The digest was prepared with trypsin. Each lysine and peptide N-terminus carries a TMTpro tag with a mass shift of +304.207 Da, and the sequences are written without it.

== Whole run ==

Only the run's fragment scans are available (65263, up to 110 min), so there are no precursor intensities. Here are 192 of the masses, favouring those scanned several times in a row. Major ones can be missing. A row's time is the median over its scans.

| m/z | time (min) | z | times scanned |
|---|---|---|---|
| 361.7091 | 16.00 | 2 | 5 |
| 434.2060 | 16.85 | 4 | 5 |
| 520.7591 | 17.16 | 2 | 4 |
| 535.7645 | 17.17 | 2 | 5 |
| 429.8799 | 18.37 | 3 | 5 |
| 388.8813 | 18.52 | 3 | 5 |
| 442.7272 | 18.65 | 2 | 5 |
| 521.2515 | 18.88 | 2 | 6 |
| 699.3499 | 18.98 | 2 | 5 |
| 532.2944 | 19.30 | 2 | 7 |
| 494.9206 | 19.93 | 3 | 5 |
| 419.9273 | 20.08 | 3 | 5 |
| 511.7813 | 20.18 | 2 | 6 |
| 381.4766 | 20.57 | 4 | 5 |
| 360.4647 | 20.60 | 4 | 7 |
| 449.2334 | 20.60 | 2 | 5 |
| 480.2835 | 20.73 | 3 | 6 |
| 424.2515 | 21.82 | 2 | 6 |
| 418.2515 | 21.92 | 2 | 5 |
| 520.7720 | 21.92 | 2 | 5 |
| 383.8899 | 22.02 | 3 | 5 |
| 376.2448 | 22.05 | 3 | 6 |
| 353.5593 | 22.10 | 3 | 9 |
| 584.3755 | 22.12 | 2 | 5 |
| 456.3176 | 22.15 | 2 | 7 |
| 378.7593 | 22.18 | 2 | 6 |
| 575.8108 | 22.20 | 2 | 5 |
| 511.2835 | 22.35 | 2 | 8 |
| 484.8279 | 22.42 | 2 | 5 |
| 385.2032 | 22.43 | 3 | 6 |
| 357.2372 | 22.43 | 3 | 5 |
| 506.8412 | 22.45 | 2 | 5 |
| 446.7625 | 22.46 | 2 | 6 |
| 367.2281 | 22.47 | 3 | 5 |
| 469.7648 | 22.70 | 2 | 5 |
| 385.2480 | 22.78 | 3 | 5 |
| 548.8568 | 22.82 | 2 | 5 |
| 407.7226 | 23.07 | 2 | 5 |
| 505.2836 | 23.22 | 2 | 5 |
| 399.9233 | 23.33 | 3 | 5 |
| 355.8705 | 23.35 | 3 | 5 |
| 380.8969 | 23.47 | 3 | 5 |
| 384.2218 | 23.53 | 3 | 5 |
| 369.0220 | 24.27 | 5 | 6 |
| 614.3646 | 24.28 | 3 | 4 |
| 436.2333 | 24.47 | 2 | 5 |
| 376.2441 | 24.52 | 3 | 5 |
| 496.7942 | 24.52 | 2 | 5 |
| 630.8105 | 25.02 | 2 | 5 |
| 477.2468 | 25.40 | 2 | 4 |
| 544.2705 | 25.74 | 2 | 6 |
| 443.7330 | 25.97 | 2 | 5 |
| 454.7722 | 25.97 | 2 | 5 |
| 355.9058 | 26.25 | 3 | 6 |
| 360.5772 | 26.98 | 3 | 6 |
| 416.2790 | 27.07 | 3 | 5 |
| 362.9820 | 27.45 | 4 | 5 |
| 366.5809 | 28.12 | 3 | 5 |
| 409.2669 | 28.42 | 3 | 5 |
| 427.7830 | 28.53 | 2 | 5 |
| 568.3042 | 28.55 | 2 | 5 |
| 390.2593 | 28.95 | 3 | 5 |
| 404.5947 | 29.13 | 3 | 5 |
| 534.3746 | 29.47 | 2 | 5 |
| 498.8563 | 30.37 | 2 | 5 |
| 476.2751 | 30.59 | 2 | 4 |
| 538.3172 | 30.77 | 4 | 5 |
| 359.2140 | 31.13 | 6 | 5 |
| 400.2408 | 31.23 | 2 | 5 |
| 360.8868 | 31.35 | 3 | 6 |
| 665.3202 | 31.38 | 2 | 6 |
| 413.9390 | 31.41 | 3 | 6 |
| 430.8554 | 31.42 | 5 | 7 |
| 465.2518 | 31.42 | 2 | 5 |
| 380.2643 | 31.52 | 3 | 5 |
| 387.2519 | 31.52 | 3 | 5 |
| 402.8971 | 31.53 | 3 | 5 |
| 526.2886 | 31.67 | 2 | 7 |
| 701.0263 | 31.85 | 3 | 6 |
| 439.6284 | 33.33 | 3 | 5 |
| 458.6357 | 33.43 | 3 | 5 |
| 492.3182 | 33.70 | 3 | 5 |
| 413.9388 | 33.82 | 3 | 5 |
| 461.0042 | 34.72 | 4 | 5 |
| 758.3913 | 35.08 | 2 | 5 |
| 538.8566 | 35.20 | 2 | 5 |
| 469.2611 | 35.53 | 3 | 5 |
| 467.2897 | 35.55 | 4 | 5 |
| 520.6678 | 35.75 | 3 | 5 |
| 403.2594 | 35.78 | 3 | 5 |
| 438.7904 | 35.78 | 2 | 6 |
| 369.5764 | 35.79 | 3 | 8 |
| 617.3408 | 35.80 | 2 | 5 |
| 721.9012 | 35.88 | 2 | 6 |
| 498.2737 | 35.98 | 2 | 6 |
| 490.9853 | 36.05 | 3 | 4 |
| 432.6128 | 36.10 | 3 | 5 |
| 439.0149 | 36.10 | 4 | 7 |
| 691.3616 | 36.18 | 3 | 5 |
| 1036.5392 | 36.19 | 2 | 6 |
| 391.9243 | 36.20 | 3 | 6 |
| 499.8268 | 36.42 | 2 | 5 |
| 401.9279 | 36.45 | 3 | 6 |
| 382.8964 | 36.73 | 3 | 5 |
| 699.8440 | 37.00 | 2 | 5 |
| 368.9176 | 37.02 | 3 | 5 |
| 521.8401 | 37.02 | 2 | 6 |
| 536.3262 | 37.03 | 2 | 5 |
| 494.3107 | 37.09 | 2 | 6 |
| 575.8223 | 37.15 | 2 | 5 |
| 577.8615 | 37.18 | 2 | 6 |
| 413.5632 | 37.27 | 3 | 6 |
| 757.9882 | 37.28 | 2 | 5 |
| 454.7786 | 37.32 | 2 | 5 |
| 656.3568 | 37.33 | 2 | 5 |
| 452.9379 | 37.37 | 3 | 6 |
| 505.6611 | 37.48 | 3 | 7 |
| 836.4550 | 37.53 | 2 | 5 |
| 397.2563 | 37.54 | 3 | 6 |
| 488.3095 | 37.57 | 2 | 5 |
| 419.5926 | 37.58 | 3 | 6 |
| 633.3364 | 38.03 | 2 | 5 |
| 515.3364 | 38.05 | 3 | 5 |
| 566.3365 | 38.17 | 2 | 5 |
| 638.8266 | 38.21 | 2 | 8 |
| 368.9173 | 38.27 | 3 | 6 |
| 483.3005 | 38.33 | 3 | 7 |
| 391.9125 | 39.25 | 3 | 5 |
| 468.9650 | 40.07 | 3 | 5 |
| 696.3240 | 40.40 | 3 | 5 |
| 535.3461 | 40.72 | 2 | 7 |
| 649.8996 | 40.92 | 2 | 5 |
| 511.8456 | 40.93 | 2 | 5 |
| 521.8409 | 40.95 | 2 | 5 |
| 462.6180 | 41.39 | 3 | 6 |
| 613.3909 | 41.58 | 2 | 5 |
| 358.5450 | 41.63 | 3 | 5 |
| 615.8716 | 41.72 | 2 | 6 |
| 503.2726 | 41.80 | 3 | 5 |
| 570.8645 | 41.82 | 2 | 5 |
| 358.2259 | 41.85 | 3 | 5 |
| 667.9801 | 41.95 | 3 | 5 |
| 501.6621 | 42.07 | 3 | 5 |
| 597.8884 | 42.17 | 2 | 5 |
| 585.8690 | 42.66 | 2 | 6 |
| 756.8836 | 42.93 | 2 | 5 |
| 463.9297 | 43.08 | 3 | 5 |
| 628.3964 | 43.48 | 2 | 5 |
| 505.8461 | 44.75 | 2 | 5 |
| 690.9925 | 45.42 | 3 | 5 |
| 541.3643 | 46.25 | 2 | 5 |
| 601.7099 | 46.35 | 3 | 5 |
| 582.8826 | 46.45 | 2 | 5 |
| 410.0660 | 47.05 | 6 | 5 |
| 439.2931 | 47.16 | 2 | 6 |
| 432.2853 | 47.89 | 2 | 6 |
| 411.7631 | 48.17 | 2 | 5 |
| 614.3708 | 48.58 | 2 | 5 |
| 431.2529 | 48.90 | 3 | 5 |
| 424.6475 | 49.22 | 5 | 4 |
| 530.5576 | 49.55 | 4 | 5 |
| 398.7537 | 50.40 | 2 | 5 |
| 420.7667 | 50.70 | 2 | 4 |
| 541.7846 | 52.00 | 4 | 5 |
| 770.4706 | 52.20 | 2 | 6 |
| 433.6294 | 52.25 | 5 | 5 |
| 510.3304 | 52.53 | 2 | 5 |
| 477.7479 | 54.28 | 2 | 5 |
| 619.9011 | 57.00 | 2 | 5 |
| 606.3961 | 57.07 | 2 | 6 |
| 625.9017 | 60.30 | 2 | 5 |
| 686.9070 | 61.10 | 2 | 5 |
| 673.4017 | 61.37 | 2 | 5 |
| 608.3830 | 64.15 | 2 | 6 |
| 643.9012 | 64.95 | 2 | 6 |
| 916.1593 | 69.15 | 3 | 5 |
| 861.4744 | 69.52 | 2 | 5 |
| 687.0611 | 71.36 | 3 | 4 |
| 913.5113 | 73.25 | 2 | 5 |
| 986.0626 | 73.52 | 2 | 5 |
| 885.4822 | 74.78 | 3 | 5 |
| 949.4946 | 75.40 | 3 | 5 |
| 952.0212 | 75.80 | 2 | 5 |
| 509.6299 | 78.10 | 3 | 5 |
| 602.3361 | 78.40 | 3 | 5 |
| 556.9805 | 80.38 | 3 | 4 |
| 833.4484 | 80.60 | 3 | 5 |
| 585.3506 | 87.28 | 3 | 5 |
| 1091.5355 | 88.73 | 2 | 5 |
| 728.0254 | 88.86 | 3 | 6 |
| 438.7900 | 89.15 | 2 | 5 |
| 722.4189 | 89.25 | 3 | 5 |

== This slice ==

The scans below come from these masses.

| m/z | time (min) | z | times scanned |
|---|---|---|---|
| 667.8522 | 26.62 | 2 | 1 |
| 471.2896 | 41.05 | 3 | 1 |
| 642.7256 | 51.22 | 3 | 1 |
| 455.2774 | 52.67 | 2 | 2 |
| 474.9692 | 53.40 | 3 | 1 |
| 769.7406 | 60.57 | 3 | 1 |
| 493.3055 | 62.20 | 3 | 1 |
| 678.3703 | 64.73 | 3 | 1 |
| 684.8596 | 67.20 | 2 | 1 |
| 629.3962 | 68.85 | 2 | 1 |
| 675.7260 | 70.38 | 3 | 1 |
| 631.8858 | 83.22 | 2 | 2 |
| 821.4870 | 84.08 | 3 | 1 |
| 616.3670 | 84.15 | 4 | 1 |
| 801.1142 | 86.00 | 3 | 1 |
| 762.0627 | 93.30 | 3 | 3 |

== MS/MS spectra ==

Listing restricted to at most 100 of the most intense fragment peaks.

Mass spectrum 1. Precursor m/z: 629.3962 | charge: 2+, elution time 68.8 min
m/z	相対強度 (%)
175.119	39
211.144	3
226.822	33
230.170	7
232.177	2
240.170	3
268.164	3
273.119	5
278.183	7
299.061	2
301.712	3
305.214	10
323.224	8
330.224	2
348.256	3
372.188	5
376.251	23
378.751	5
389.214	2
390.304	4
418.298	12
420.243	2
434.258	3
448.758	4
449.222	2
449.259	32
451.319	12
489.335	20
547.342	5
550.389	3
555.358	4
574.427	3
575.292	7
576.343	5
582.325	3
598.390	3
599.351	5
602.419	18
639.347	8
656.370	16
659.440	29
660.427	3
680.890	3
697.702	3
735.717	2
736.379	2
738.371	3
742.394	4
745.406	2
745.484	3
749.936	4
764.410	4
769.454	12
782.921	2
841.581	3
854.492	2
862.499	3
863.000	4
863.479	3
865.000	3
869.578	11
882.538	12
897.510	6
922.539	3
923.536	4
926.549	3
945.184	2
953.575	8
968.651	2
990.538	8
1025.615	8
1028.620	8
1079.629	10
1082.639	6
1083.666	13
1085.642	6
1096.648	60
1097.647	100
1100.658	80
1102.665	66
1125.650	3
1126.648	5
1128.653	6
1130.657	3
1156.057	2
Possible identities:
1. ALIGPIVDR 0.99
Marked peaks:
* 175.119 = y1
* 268.164 = IGP internal
* 273.119 = y2-NH3
* 305.214 = tag ion
* 348.256 = a1
* 372.188 = y3-NH3
* 376.251 = b1
* 389.214 = y3
* 489.335 = b2
* 574.427 = a3
* 582.325 = y5-NH3
* 599.351 = y5
* 602.419 = b3
* 639.347 = y6-NH3
* 656.370 = y6
* 659.440 = b4
* 769.454 = y7
* 841.581 = a6
* 869.578 = b6
* 882.538 = y8
* 968.651 = b7
* 1083.666 = b8

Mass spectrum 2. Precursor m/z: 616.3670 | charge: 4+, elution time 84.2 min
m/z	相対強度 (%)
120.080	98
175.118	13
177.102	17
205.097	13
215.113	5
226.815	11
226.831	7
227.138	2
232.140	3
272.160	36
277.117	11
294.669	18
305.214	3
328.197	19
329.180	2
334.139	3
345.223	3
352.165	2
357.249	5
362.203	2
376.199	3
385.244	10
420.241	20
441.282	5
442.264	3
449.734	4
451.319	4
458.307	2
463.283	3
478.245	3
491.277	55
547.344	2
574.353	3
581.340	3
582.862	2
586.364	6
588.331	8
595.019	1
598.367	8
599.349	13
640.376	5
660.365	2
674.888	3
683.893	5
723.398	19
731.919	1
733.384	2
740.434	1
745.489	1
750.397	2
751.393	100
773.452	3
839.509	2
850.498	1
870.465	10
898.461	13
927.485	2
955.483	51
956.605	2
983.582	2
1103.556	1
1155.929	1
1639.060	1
Possible identities:
1. GKGELADSLPLIEIGSVR 0.90
Marked peaks:
* 175.118 = y1
* 305.214 = tag ion
* 547.344 = b5++
* 574.353 = b6-NH3++
* 582.862 = b6++
* 640.376 = b7++
* 660.365 = y6
* 674.888 = b8-H2O++
* 683.893 = b8++
* 731.919 = b9-NH3++
* 740.434 = b9++
* 773.452 = y7
* 983.582 = y9

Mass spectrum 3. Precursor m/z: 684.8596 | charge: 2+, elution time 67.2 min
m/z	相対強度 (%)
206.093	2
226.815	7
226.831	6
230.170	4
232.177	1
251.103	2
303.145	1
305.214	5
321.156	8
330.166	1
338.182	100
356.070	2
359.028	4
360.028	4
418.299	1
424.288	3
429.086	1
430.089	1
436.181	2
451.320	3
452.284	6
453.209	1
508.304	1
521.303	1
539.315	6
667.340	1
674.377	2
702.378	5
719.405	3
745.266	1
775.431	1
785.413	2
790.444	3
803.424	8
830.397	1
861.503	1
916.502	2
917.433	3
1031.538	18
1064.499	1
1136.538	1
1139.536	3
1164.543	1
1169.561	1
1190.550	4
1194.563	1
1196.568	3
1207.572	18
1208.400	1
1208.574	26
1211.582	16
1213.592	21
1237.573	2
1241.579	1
Possible identities:
1. FSYTLDYR 0.99
Marked peaks:
* 251.103 = SY internal
* 305.214 = tag ion
* 321.156 = y2-NH3
* 330.166 = TLD internal
* 338.182 = y2
* 424.288 = a1
* 436.181 = y3-NH3
* 452.284 = b1
* 453.209 = y3
* 521.303 = b2-H2O
* 539.315 = b2
* 667.340 = y5
* 674.377 = a3
* 702.378 = b3
* 775.431 = a4
* 785.413 = b4-H2O
* 803.424 = b4
* 830.397 = y6
* 916.502 = b5
* 917.433 = y7
* 1031.538 = b6

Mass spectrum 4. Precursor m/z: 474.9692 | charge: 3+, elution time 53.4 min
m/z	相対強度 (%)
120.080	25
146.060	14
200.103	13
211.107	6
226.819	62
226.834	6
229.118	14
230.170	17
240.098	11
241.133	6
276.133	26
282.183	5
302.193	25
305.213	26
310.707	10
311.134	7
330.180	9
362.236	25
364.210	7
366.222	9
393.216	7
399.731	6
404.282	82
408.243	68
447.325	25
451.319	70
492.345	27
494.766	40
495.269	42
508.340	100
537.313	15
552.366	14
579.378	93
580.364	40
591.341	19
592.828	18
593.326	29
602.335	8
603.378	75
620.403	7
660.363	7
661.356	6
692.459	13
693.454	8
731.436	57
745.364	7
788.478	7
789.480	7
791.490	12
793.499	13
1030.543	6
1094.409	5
Possible identities:
1. VAQQLAGK 0.99
Marked peaks:
* 200.103 = AQ internal
* 305.213 = tag ion
* 404.282 = b1
* 447.325 = a2
* 451.319 = y1
* 508.340 = y2
* 579.378 = y3
* 603.378 = b3
* 692.459 = y4
* 731.436 = b4

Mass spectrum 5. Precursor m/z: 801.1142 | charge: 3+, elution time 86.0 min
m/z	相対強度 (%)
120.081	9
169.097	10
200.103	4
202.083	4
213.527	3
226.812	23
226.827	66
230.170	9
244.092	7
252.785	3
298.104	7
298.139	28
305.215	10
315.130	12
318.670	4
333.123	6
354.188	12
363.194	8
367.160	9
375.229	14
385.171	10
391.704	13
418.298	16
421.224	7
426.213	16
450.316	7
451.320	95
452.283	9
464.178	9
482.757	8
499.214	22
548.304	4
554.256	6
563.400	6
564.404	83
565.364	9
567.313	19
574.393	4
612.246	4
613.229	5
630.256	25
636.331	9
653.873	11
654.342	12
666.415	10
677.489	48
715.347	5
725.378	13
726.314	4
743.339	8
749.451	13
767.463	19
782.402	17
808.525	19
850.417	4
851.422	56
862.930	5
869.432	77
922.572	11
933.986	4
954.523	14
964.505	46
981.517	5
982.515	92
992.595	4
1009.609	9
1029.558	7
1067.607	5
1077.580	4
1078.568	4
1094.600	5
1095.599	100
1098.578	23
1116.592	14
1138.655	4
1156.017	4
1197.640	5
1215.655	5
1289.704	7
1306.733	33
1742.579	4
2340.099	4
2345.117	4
Possible identities:
1. FDSAGSLIPAESNMLIK 0.99
Marked peaks:
* 120.081 = F immonium
* 169.097 = PA internal
* 202.083 = SN internal
* 298.139 = PAE internal
* 305.215 = tag ion
* 333.123 = SNM internal
* 385.171 = PAES internal
* 451.320 = y1
* 452.283 = b1
* 499.214 = PAESN internal
* 564.404 = y2
* 567.313 = b2
* 630.256 = PAESNM internal
* 636.331 = b3-H2O
* 653.873 = y9++
* 654.342 = b3
* 677.489 = y3
* 725.378 = b4
* 782.402 = b5
* 808.525 = y4
* 851.422 = b6-H2O
* 869.432 = b6
* 922.572 = y5
* 954.523 = a7
* 964.505 = b7-H2O
* 982.515 = b7
* 1009.609 = y6
* 1067.607 = a8
* 1077.580 = b8-H2O
* 1095.599 = b8
* 1138.655 = y7
* 1289.704 = y9-NH3
* 1306.733 = y9

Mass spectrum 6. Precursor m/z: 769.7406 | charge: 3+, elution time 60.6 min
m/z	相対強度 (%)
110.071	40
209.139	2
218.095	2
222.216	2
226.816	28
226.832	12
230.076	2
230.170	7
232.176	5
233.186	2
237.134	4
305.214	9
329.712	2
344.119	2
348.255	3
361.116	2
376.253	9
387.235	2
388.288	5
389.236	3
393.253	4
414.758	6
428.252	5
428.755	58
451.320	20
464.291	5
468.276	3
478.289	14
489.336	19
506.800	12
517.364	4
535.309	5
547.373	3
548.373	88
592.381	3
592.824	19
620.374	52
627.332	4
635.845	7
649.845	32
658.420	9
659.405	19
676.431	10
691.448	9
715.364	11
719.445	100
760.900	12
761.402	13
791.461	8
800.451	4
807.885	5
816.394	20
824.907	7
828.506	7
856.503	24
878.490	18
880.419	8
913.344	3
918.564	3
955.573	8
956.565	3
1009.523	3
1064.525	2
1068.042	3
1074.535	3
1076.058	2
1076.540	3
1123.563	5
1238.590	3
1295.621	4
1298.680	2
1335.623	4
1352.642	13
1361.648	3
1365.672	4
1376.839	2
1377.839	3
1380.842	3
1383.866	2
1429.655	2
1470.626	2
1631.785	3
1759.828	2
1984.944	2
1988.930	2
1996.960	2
Possible identities:
1. ALMVHVGGDNMSDQPK 0.99
Marked peaks:
* 110.071 = H immonium
* 209.139 = VH-CO internal
* 230.076 = DN internal
* 237.134 = VH internal
* 305.214 = tag ion
* 344.119 = GGDN internal
* 348.255 = a1
* 361.116 = DNM internal
* 376.253 = b1
* 428.755 = b5++
* 451.320 = y1
* 478.289 = b6++
* 489.336 = b2
* 506.800 = b7++
* 535.309 = b8++
* 548.373 = y2
* 592.381 = a3
* 592.824 = b9++
* 620.374 = b3
* 649.845 = b10++
* 658.420 = y3-H2O
* 659.405 = y3-NH3
* 676.431 = y3
* 691.448 = a4
* 715.364 = b11++
* 719.445 = b4
* 791.461 = y4
* 807.885 = b13-NH3++
* 816.394 = b13++
* 828.506 = a5
* 856.503 = b5
* 878.490 = y5
* 880.419 = b14++
* 955.573 = b6
* 1009.523 = y6
* 1123.563 = y7
* 1238.590 = y8
* 1295.621 = y9
* 1298.680 = b10
* 1335.623 = y10-NH3
* 1352.642 = y10
* 1631.785 = b13
* 1759.828 = b14

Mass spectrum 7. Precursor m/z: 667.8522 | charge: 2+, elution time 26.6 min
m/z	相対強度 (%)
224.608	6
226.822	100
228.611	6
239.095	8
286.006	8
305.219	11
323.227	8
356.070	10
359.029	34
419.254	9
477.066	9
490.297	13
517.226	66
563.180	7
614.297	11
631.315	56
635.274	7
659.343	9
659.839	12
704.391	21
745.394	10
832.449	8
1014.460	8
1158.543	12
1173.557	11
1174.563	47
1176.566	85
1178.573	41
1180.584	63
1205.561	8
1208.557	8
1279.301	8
Possible identities:
1. NAVDQQAER 0.98
Marked peaks:
* 419.254 = b1
* 490.297 = b2
* 614.297 = y5-NH3
* 631.315 = y5
* 659.343 = precursor-NH3++
* 659.839 = precursor-NH3++ isotope
* 704.391 = b4
* 832.449 = b5

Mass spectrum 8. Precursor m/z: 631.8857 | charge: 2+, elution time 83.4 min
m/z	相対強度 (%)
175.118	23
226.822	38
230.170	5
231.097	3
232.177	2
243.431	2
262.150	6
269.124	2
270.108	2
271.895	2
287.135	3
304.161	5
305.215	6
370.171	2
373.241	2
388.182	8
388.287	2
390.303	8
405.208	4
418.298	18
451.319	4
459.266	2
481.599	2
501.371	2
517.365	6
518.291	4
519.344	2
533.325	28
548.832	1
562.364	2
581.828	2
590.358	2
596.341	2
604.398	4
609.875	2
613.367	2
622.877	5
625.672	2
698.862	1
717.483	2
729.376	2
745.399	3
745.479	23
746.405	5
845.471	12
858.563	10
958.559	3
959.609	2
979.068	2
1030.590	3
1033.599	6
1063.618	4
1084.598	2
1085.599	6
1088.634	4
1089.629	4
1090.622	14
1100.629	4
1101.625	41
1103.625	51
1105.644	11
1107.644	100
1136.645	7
Possible identities:
1. IVDLLTER 0.99
Marked peaks:
* 175.118 = y1
* 287.135 = y2-NH3
* 304.161 = y2
* 305.215 = tag ion
* 388.182 = y3-NH3
* 390.303 = a1
* 405.208 = y3
* 418.298 = b1
* 517.365 = b2
* 518.291 = y4
* 604.398 = a3
* 613.367 = y5-H2O
* 622.877 = precursor-H2O++
* 717.483 = a4
* 729.376 = y6-NH3
* 745.479 = b4
* 746.405 = y6
* 845.471 = y7
* 858.563 = b5
* 959.609 = b6

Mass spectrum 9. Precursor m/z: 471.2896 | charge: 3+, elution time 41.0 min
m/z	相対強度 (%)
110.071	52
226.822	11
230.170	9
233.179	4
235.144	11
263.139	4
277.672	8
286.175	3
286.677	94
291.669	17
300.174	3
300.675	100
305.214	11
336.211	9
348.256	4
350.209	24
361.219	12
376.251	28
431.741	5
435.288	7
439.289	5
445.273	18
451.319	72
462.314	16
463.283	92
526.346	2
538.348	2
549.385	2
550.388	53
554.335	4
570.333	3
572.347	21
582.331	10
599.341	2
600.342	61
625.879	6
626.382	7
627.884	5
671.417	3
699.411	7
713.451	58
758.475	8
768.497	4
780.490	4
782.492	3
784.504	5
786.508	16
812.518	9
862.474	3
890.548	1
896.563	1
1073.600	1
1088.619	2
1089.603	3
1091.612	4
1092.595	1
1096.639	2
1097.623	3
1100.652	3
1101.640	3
Possible identities:
1. ASHVYVK 0.99
Marked peaks:
* 110.071 = H immonium
* 235.144 = VY-CO internal
* 263.139 = VY internal
* 291.669 = b3-H2O++
* 300.675 = b3++
* 305.214 = tag ion
* 348.256 = a1
* 350.209 = b4++
* 376.251 = b1
* 431.741 = b5++
* 435.288 = a2
* 445.273 = b2-H2O
* 451.319 = y1
* 463.283 = b2
* 550.388 = y2
* 572.347 = a3
* 582.331 = b3-H2O
* 600.342 = b3
* 671.417 = a4
* 699.411 = b4
* 713.451 = y3
* 812.518 = y4
* 862.474 = b5

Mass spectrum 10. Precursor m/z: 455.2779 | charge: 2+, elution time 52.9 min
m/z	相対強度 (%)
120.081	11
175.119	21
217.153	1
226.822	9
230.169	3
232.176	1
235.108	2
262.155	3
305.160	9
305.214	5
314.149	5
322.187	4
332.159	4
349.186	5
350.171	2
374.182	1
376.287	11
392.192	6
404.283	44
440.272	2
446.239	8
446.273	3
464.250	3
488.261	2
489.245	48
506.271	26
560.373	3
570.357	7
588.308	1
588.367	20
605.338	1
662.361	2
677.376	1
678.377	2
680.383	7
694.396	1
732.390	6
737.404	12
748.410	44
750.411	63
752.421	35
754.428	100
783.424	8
Possible identities: no reliable match

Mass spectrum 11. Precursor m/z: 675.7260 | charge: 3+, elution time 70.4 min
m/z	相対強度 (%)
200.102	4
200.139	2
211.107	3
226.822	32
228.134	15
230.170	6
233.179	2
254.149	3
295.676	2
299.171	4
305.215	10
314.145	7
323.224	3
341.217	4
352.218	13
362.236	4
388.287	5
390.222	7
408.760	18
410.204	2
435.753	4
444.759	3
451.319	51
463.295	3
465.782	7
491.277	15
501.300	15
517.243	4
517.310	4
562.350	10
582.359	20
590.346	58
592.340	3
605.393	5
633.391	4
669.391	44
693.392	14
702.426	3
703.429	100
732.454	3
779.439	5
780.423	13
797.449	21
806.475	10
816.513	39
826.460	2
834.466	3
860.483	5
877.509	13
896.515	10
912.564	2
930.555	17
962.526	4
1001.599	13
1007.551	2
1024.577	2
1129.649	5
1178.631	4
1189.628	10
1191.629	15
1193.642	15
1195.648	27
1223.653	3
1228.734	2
Possible identities:
1. GEVLLNAQVQSMK 0.99
Marked peaks:
* 200.102 = AQ internal
* 200.139 = LN-CO internal
* 228.134 = LN internal
* 299.171 = LNA internal
* 305.215 = tag ion
* 314.145 = NAQ internal
* 341.217 = LLN internal
* 362.236 = b1
* 390.222 = y4-H2O++
* 451.319 = y1
* 491.277 = b2
* 562.350 = a3
* 582.359 = y2
* 590.346 = b3
* 669.391 = y3
* 703.429 = b4
* 779.439 = y4-H2O
* 780.423 = y4-NH3
* 797.449 = y4
* 816.513 = b5
* 896.515 = y5
* 930.555 = b6
* 1001.599 = b7
* 1007.551 = y6-NH3
* 1024.577 = y6
* 1129.649 = b8

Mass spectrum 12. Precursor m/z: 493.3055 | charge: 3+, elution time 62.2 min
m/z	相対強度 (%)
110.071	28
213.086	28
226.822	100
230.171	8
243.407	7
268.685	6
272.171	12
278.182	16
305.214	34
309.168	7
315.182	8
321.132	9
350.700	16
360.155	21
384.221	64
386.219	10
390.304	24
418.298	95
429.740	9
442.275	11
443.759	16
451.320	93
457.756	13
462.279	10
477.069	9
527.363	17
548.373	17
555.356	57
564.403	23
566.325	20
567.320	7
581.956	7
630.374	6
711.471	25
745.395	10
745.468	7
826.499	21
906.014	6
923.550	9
Possible identities:
1. IHPDFIK 0.95
Marked peaks:
* 110.071 = H immonium
* 213.086 = PD internal
* 278.182 = b2++
* 305.214 = tag ion
* 360.155 = PDF internal
* 384.221 = b4++
* 390.304 = a1
* 418.298 = b1
* 451.320 = y1
* 457.756 = b5++
* 462.279 = y5++
* 527.363 = a2
* 555.356 = b2
* 564.403 = y2
* 711.471 = y3
* 826.499 = y4
* 923.550 = y5

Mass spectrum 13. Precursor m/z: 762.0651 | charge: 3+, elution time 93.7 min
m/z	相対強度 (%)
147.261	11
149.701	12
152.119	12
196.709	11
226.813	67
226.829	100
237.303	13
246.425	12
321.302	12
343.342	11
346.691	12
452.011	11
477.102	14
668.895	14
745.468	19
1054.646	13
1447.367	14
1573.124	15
Possible identities: none found

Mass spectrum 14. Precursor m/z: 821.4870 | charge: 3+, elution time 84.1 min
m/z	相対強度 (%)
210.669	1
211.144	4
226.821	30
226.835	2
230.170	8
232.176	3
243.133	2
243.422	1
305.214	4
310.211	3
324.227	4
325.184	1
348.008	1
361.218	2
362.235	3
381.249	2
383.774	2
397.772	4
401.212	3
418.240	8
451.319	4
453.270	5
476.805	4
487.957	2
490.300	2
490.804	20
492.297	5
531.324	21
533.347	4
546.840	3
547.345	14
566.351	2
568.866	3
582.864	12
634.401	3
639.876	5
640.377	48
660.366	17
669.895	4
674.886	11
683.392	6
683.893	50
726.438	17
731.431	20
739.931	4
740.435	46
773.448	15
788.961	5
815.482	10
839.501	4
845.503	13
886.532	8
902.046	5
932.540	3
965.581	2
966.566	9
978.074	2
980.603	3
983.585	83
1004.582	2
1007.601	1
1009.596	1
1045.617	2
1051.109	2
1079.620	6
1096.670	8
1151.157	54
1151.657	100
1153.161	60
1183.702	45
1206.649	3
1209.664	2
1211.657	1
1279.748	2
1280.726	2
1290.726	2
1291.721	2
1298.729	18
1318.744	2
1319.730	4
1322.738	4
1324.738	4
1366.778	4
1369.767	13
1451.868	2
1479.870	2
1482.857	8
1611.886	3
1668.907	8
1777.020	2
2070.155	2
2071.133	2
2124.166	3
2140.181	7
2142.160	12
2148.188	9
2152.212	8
Same neutral mass as scan 2, in a different charge state and at about the same time. Recurring here: that scan's b5++, b6++, b7++, b8++, b9++, y6, y7 and y9.
Possible identities:
1. GKGELADSLPLIEIGSVR 0.99
Marked peaks:
* 211.144 = LP internal
* 243.133 = EL internal
* 305.214 = tag ion
* 324.227 = LPL internal
* 361.218 = y3
* 362.235 = b1
* 397.772 = b2++
* 401.212 = y4-NH3
* 418.240 = y4
* 453.270 = PLIE internal
* 490.804 = b4++
* 492.297 = y9++
* 531.324 = y5
* 547.345 = b5++
* 566.351 = PLIEI internal
* 582.864 = b6++
* 640.377 = b7++
* 660.366 = y6
* 674.886 = b8-H2O++
* 683.893 = b8++
* 731.431 = b9-H2O++
* 740.435 = b9++
* 773.448 = y7
* 788.961 = b10++
* 815.482 = precursor-H2O+++
* 845.503 = b11++
* 886.532 = y8
* 902.046 = b12++
* 965.581 = y9-H2O
* 966.566 = b13++
* 980.603 = b4
* 983.585 = y9
* 1051.109 = y17++
* 1096.670 = y10
* 1183.702 = y11
* 1279.748 = b7
* 1280.726 = y12-H2O
* 1298.729 = y12
* 1366.778 = b8
* 1369.767 = y13
* 1451.868 = a9
* 1479.870 = b9
* 1482.857 = y14
* 1611.886 = y15
* 1668.907 = y16

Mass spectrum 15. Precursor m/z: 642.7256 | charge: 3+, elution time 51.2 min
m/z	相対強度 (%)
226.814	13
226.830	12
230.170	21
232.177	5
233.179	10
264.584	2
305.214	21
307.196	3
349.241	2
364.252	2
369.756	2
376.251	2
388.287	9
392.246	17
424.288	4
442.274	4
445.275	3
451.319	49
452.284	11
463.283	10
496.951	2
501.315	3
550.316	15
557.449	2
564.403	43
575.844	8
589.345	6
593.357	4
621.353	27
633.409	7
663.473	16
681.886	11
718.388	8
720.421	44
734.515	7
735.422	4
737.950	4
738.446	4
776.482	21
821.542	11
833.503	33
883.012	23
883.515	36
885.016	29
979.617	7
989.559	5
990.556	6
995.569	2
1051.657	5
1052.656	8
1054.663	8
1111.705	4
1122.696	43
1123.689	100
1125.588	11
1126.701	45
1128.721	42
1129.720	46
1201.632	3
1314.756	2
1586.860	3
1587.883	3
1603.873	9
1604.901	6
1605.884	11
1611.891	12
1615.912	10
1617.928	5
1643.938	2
Possible identities:
1. FHEKPDLK 0.99
Marked peaks:
* 305.214 = tag ion
* 424.288 = a1
* 451.319 = y1
* 452.284 = b1
* 564.403 = y2
* 575.844 = b4++
* 589.345 = b2
* 681.886 = b6++
* 718.388 = b3
* 737.950 = y7++
* 738.446 = y7++ isotope
* 776.482 = y4
Likely interfering peptide: SASAVLK [z=2] - b2 463.283, b3 550.316, b4 621.353, y3 663.473, b5 720.421, y5 821.542, b6 833.503

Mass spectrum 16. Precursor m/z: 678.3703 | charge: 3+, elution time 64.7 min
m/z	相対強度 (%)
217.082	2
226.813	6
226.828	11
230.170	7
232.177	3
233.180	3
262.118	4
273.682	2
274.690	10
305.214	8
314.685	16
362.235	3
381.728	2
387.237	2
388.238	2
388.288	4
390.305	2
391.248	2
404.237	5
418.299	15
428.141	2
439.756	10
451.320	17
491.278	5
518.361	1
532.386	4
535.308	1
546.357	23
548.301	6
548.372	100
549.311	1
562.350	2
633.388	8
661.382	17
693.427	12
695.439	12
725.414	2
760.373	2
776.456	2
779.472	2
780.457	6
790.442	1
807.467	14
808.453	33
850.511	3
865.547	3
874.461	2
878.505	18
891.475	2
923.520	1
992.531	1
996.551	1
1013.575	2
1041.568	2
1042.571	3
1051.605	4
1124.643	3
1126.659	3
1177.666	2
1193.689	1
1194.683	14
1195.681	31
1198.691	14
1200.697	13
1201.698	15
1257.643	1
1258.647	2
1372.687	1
Possible identities:
1. LQFNAYTDNNPK 0.99
Marked peaks:
* 217.082 = TD internal
* 262.118 = FN internal
* 274.690 = y2++
* 305.214 = tag ion
* 390.305 = a1
* 418.299 = b1
* 451.320 = y1
* 518.361 = a2
* 546.357 = b2
* 548.372 = y2
* 693.427 = b3
* 776.456 = y4
* 779.472 = a4
* 790.442 = b4-NH3
* 807.467 = b4
* 850.511 = a5
* 874.461 = y5-NH3
* 878.505 = b5
* 992.531 = y6
* 1013.575 = a6
* 1041.568 = b6
* 1042.571 = b6 isotope
* 1257.643 = b8
* 1258.647 = b8 isotope
Likely interfering peptide: GEGLFPK [z=2] - b2 491.278, b3 548.301, b4 661.382, y3 695.439, b5 808.453, y5 865.547

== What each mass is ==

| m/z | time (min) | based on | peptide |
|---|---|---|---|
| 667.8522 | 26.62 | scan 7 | NAVDQQAER |
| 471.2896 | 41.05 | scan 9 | ASHVYVK |
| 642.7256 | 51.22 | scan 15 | FHEKPDLK |
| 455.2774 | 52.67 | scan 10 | unknown |
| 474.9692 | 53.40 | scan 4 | VAQQLAGK |
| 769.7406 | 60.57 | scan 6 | ALMVHVGGDNMSDQPK |
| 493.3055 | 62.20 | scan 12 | IHPDFIK |
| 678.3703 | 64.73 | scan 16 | LQFNAYTDNNPK |
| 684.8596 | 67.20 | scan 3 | FSYTLDYR |
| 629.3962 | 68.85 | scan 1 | ALIGPIVDR |
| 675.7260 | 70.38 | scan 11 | GEVLLNAQVQSMK |
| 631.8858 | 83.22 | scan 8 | IVDLLTER |
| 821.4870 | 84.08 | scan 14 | GKGELADSLPLIEIGSVR |
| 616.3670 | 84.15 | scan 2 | GKGELADSLPLIEIGSVR |
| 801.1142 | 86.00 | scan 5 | FDSAGSLIPAESNMLIK |
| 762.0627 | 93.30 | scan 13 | unknown |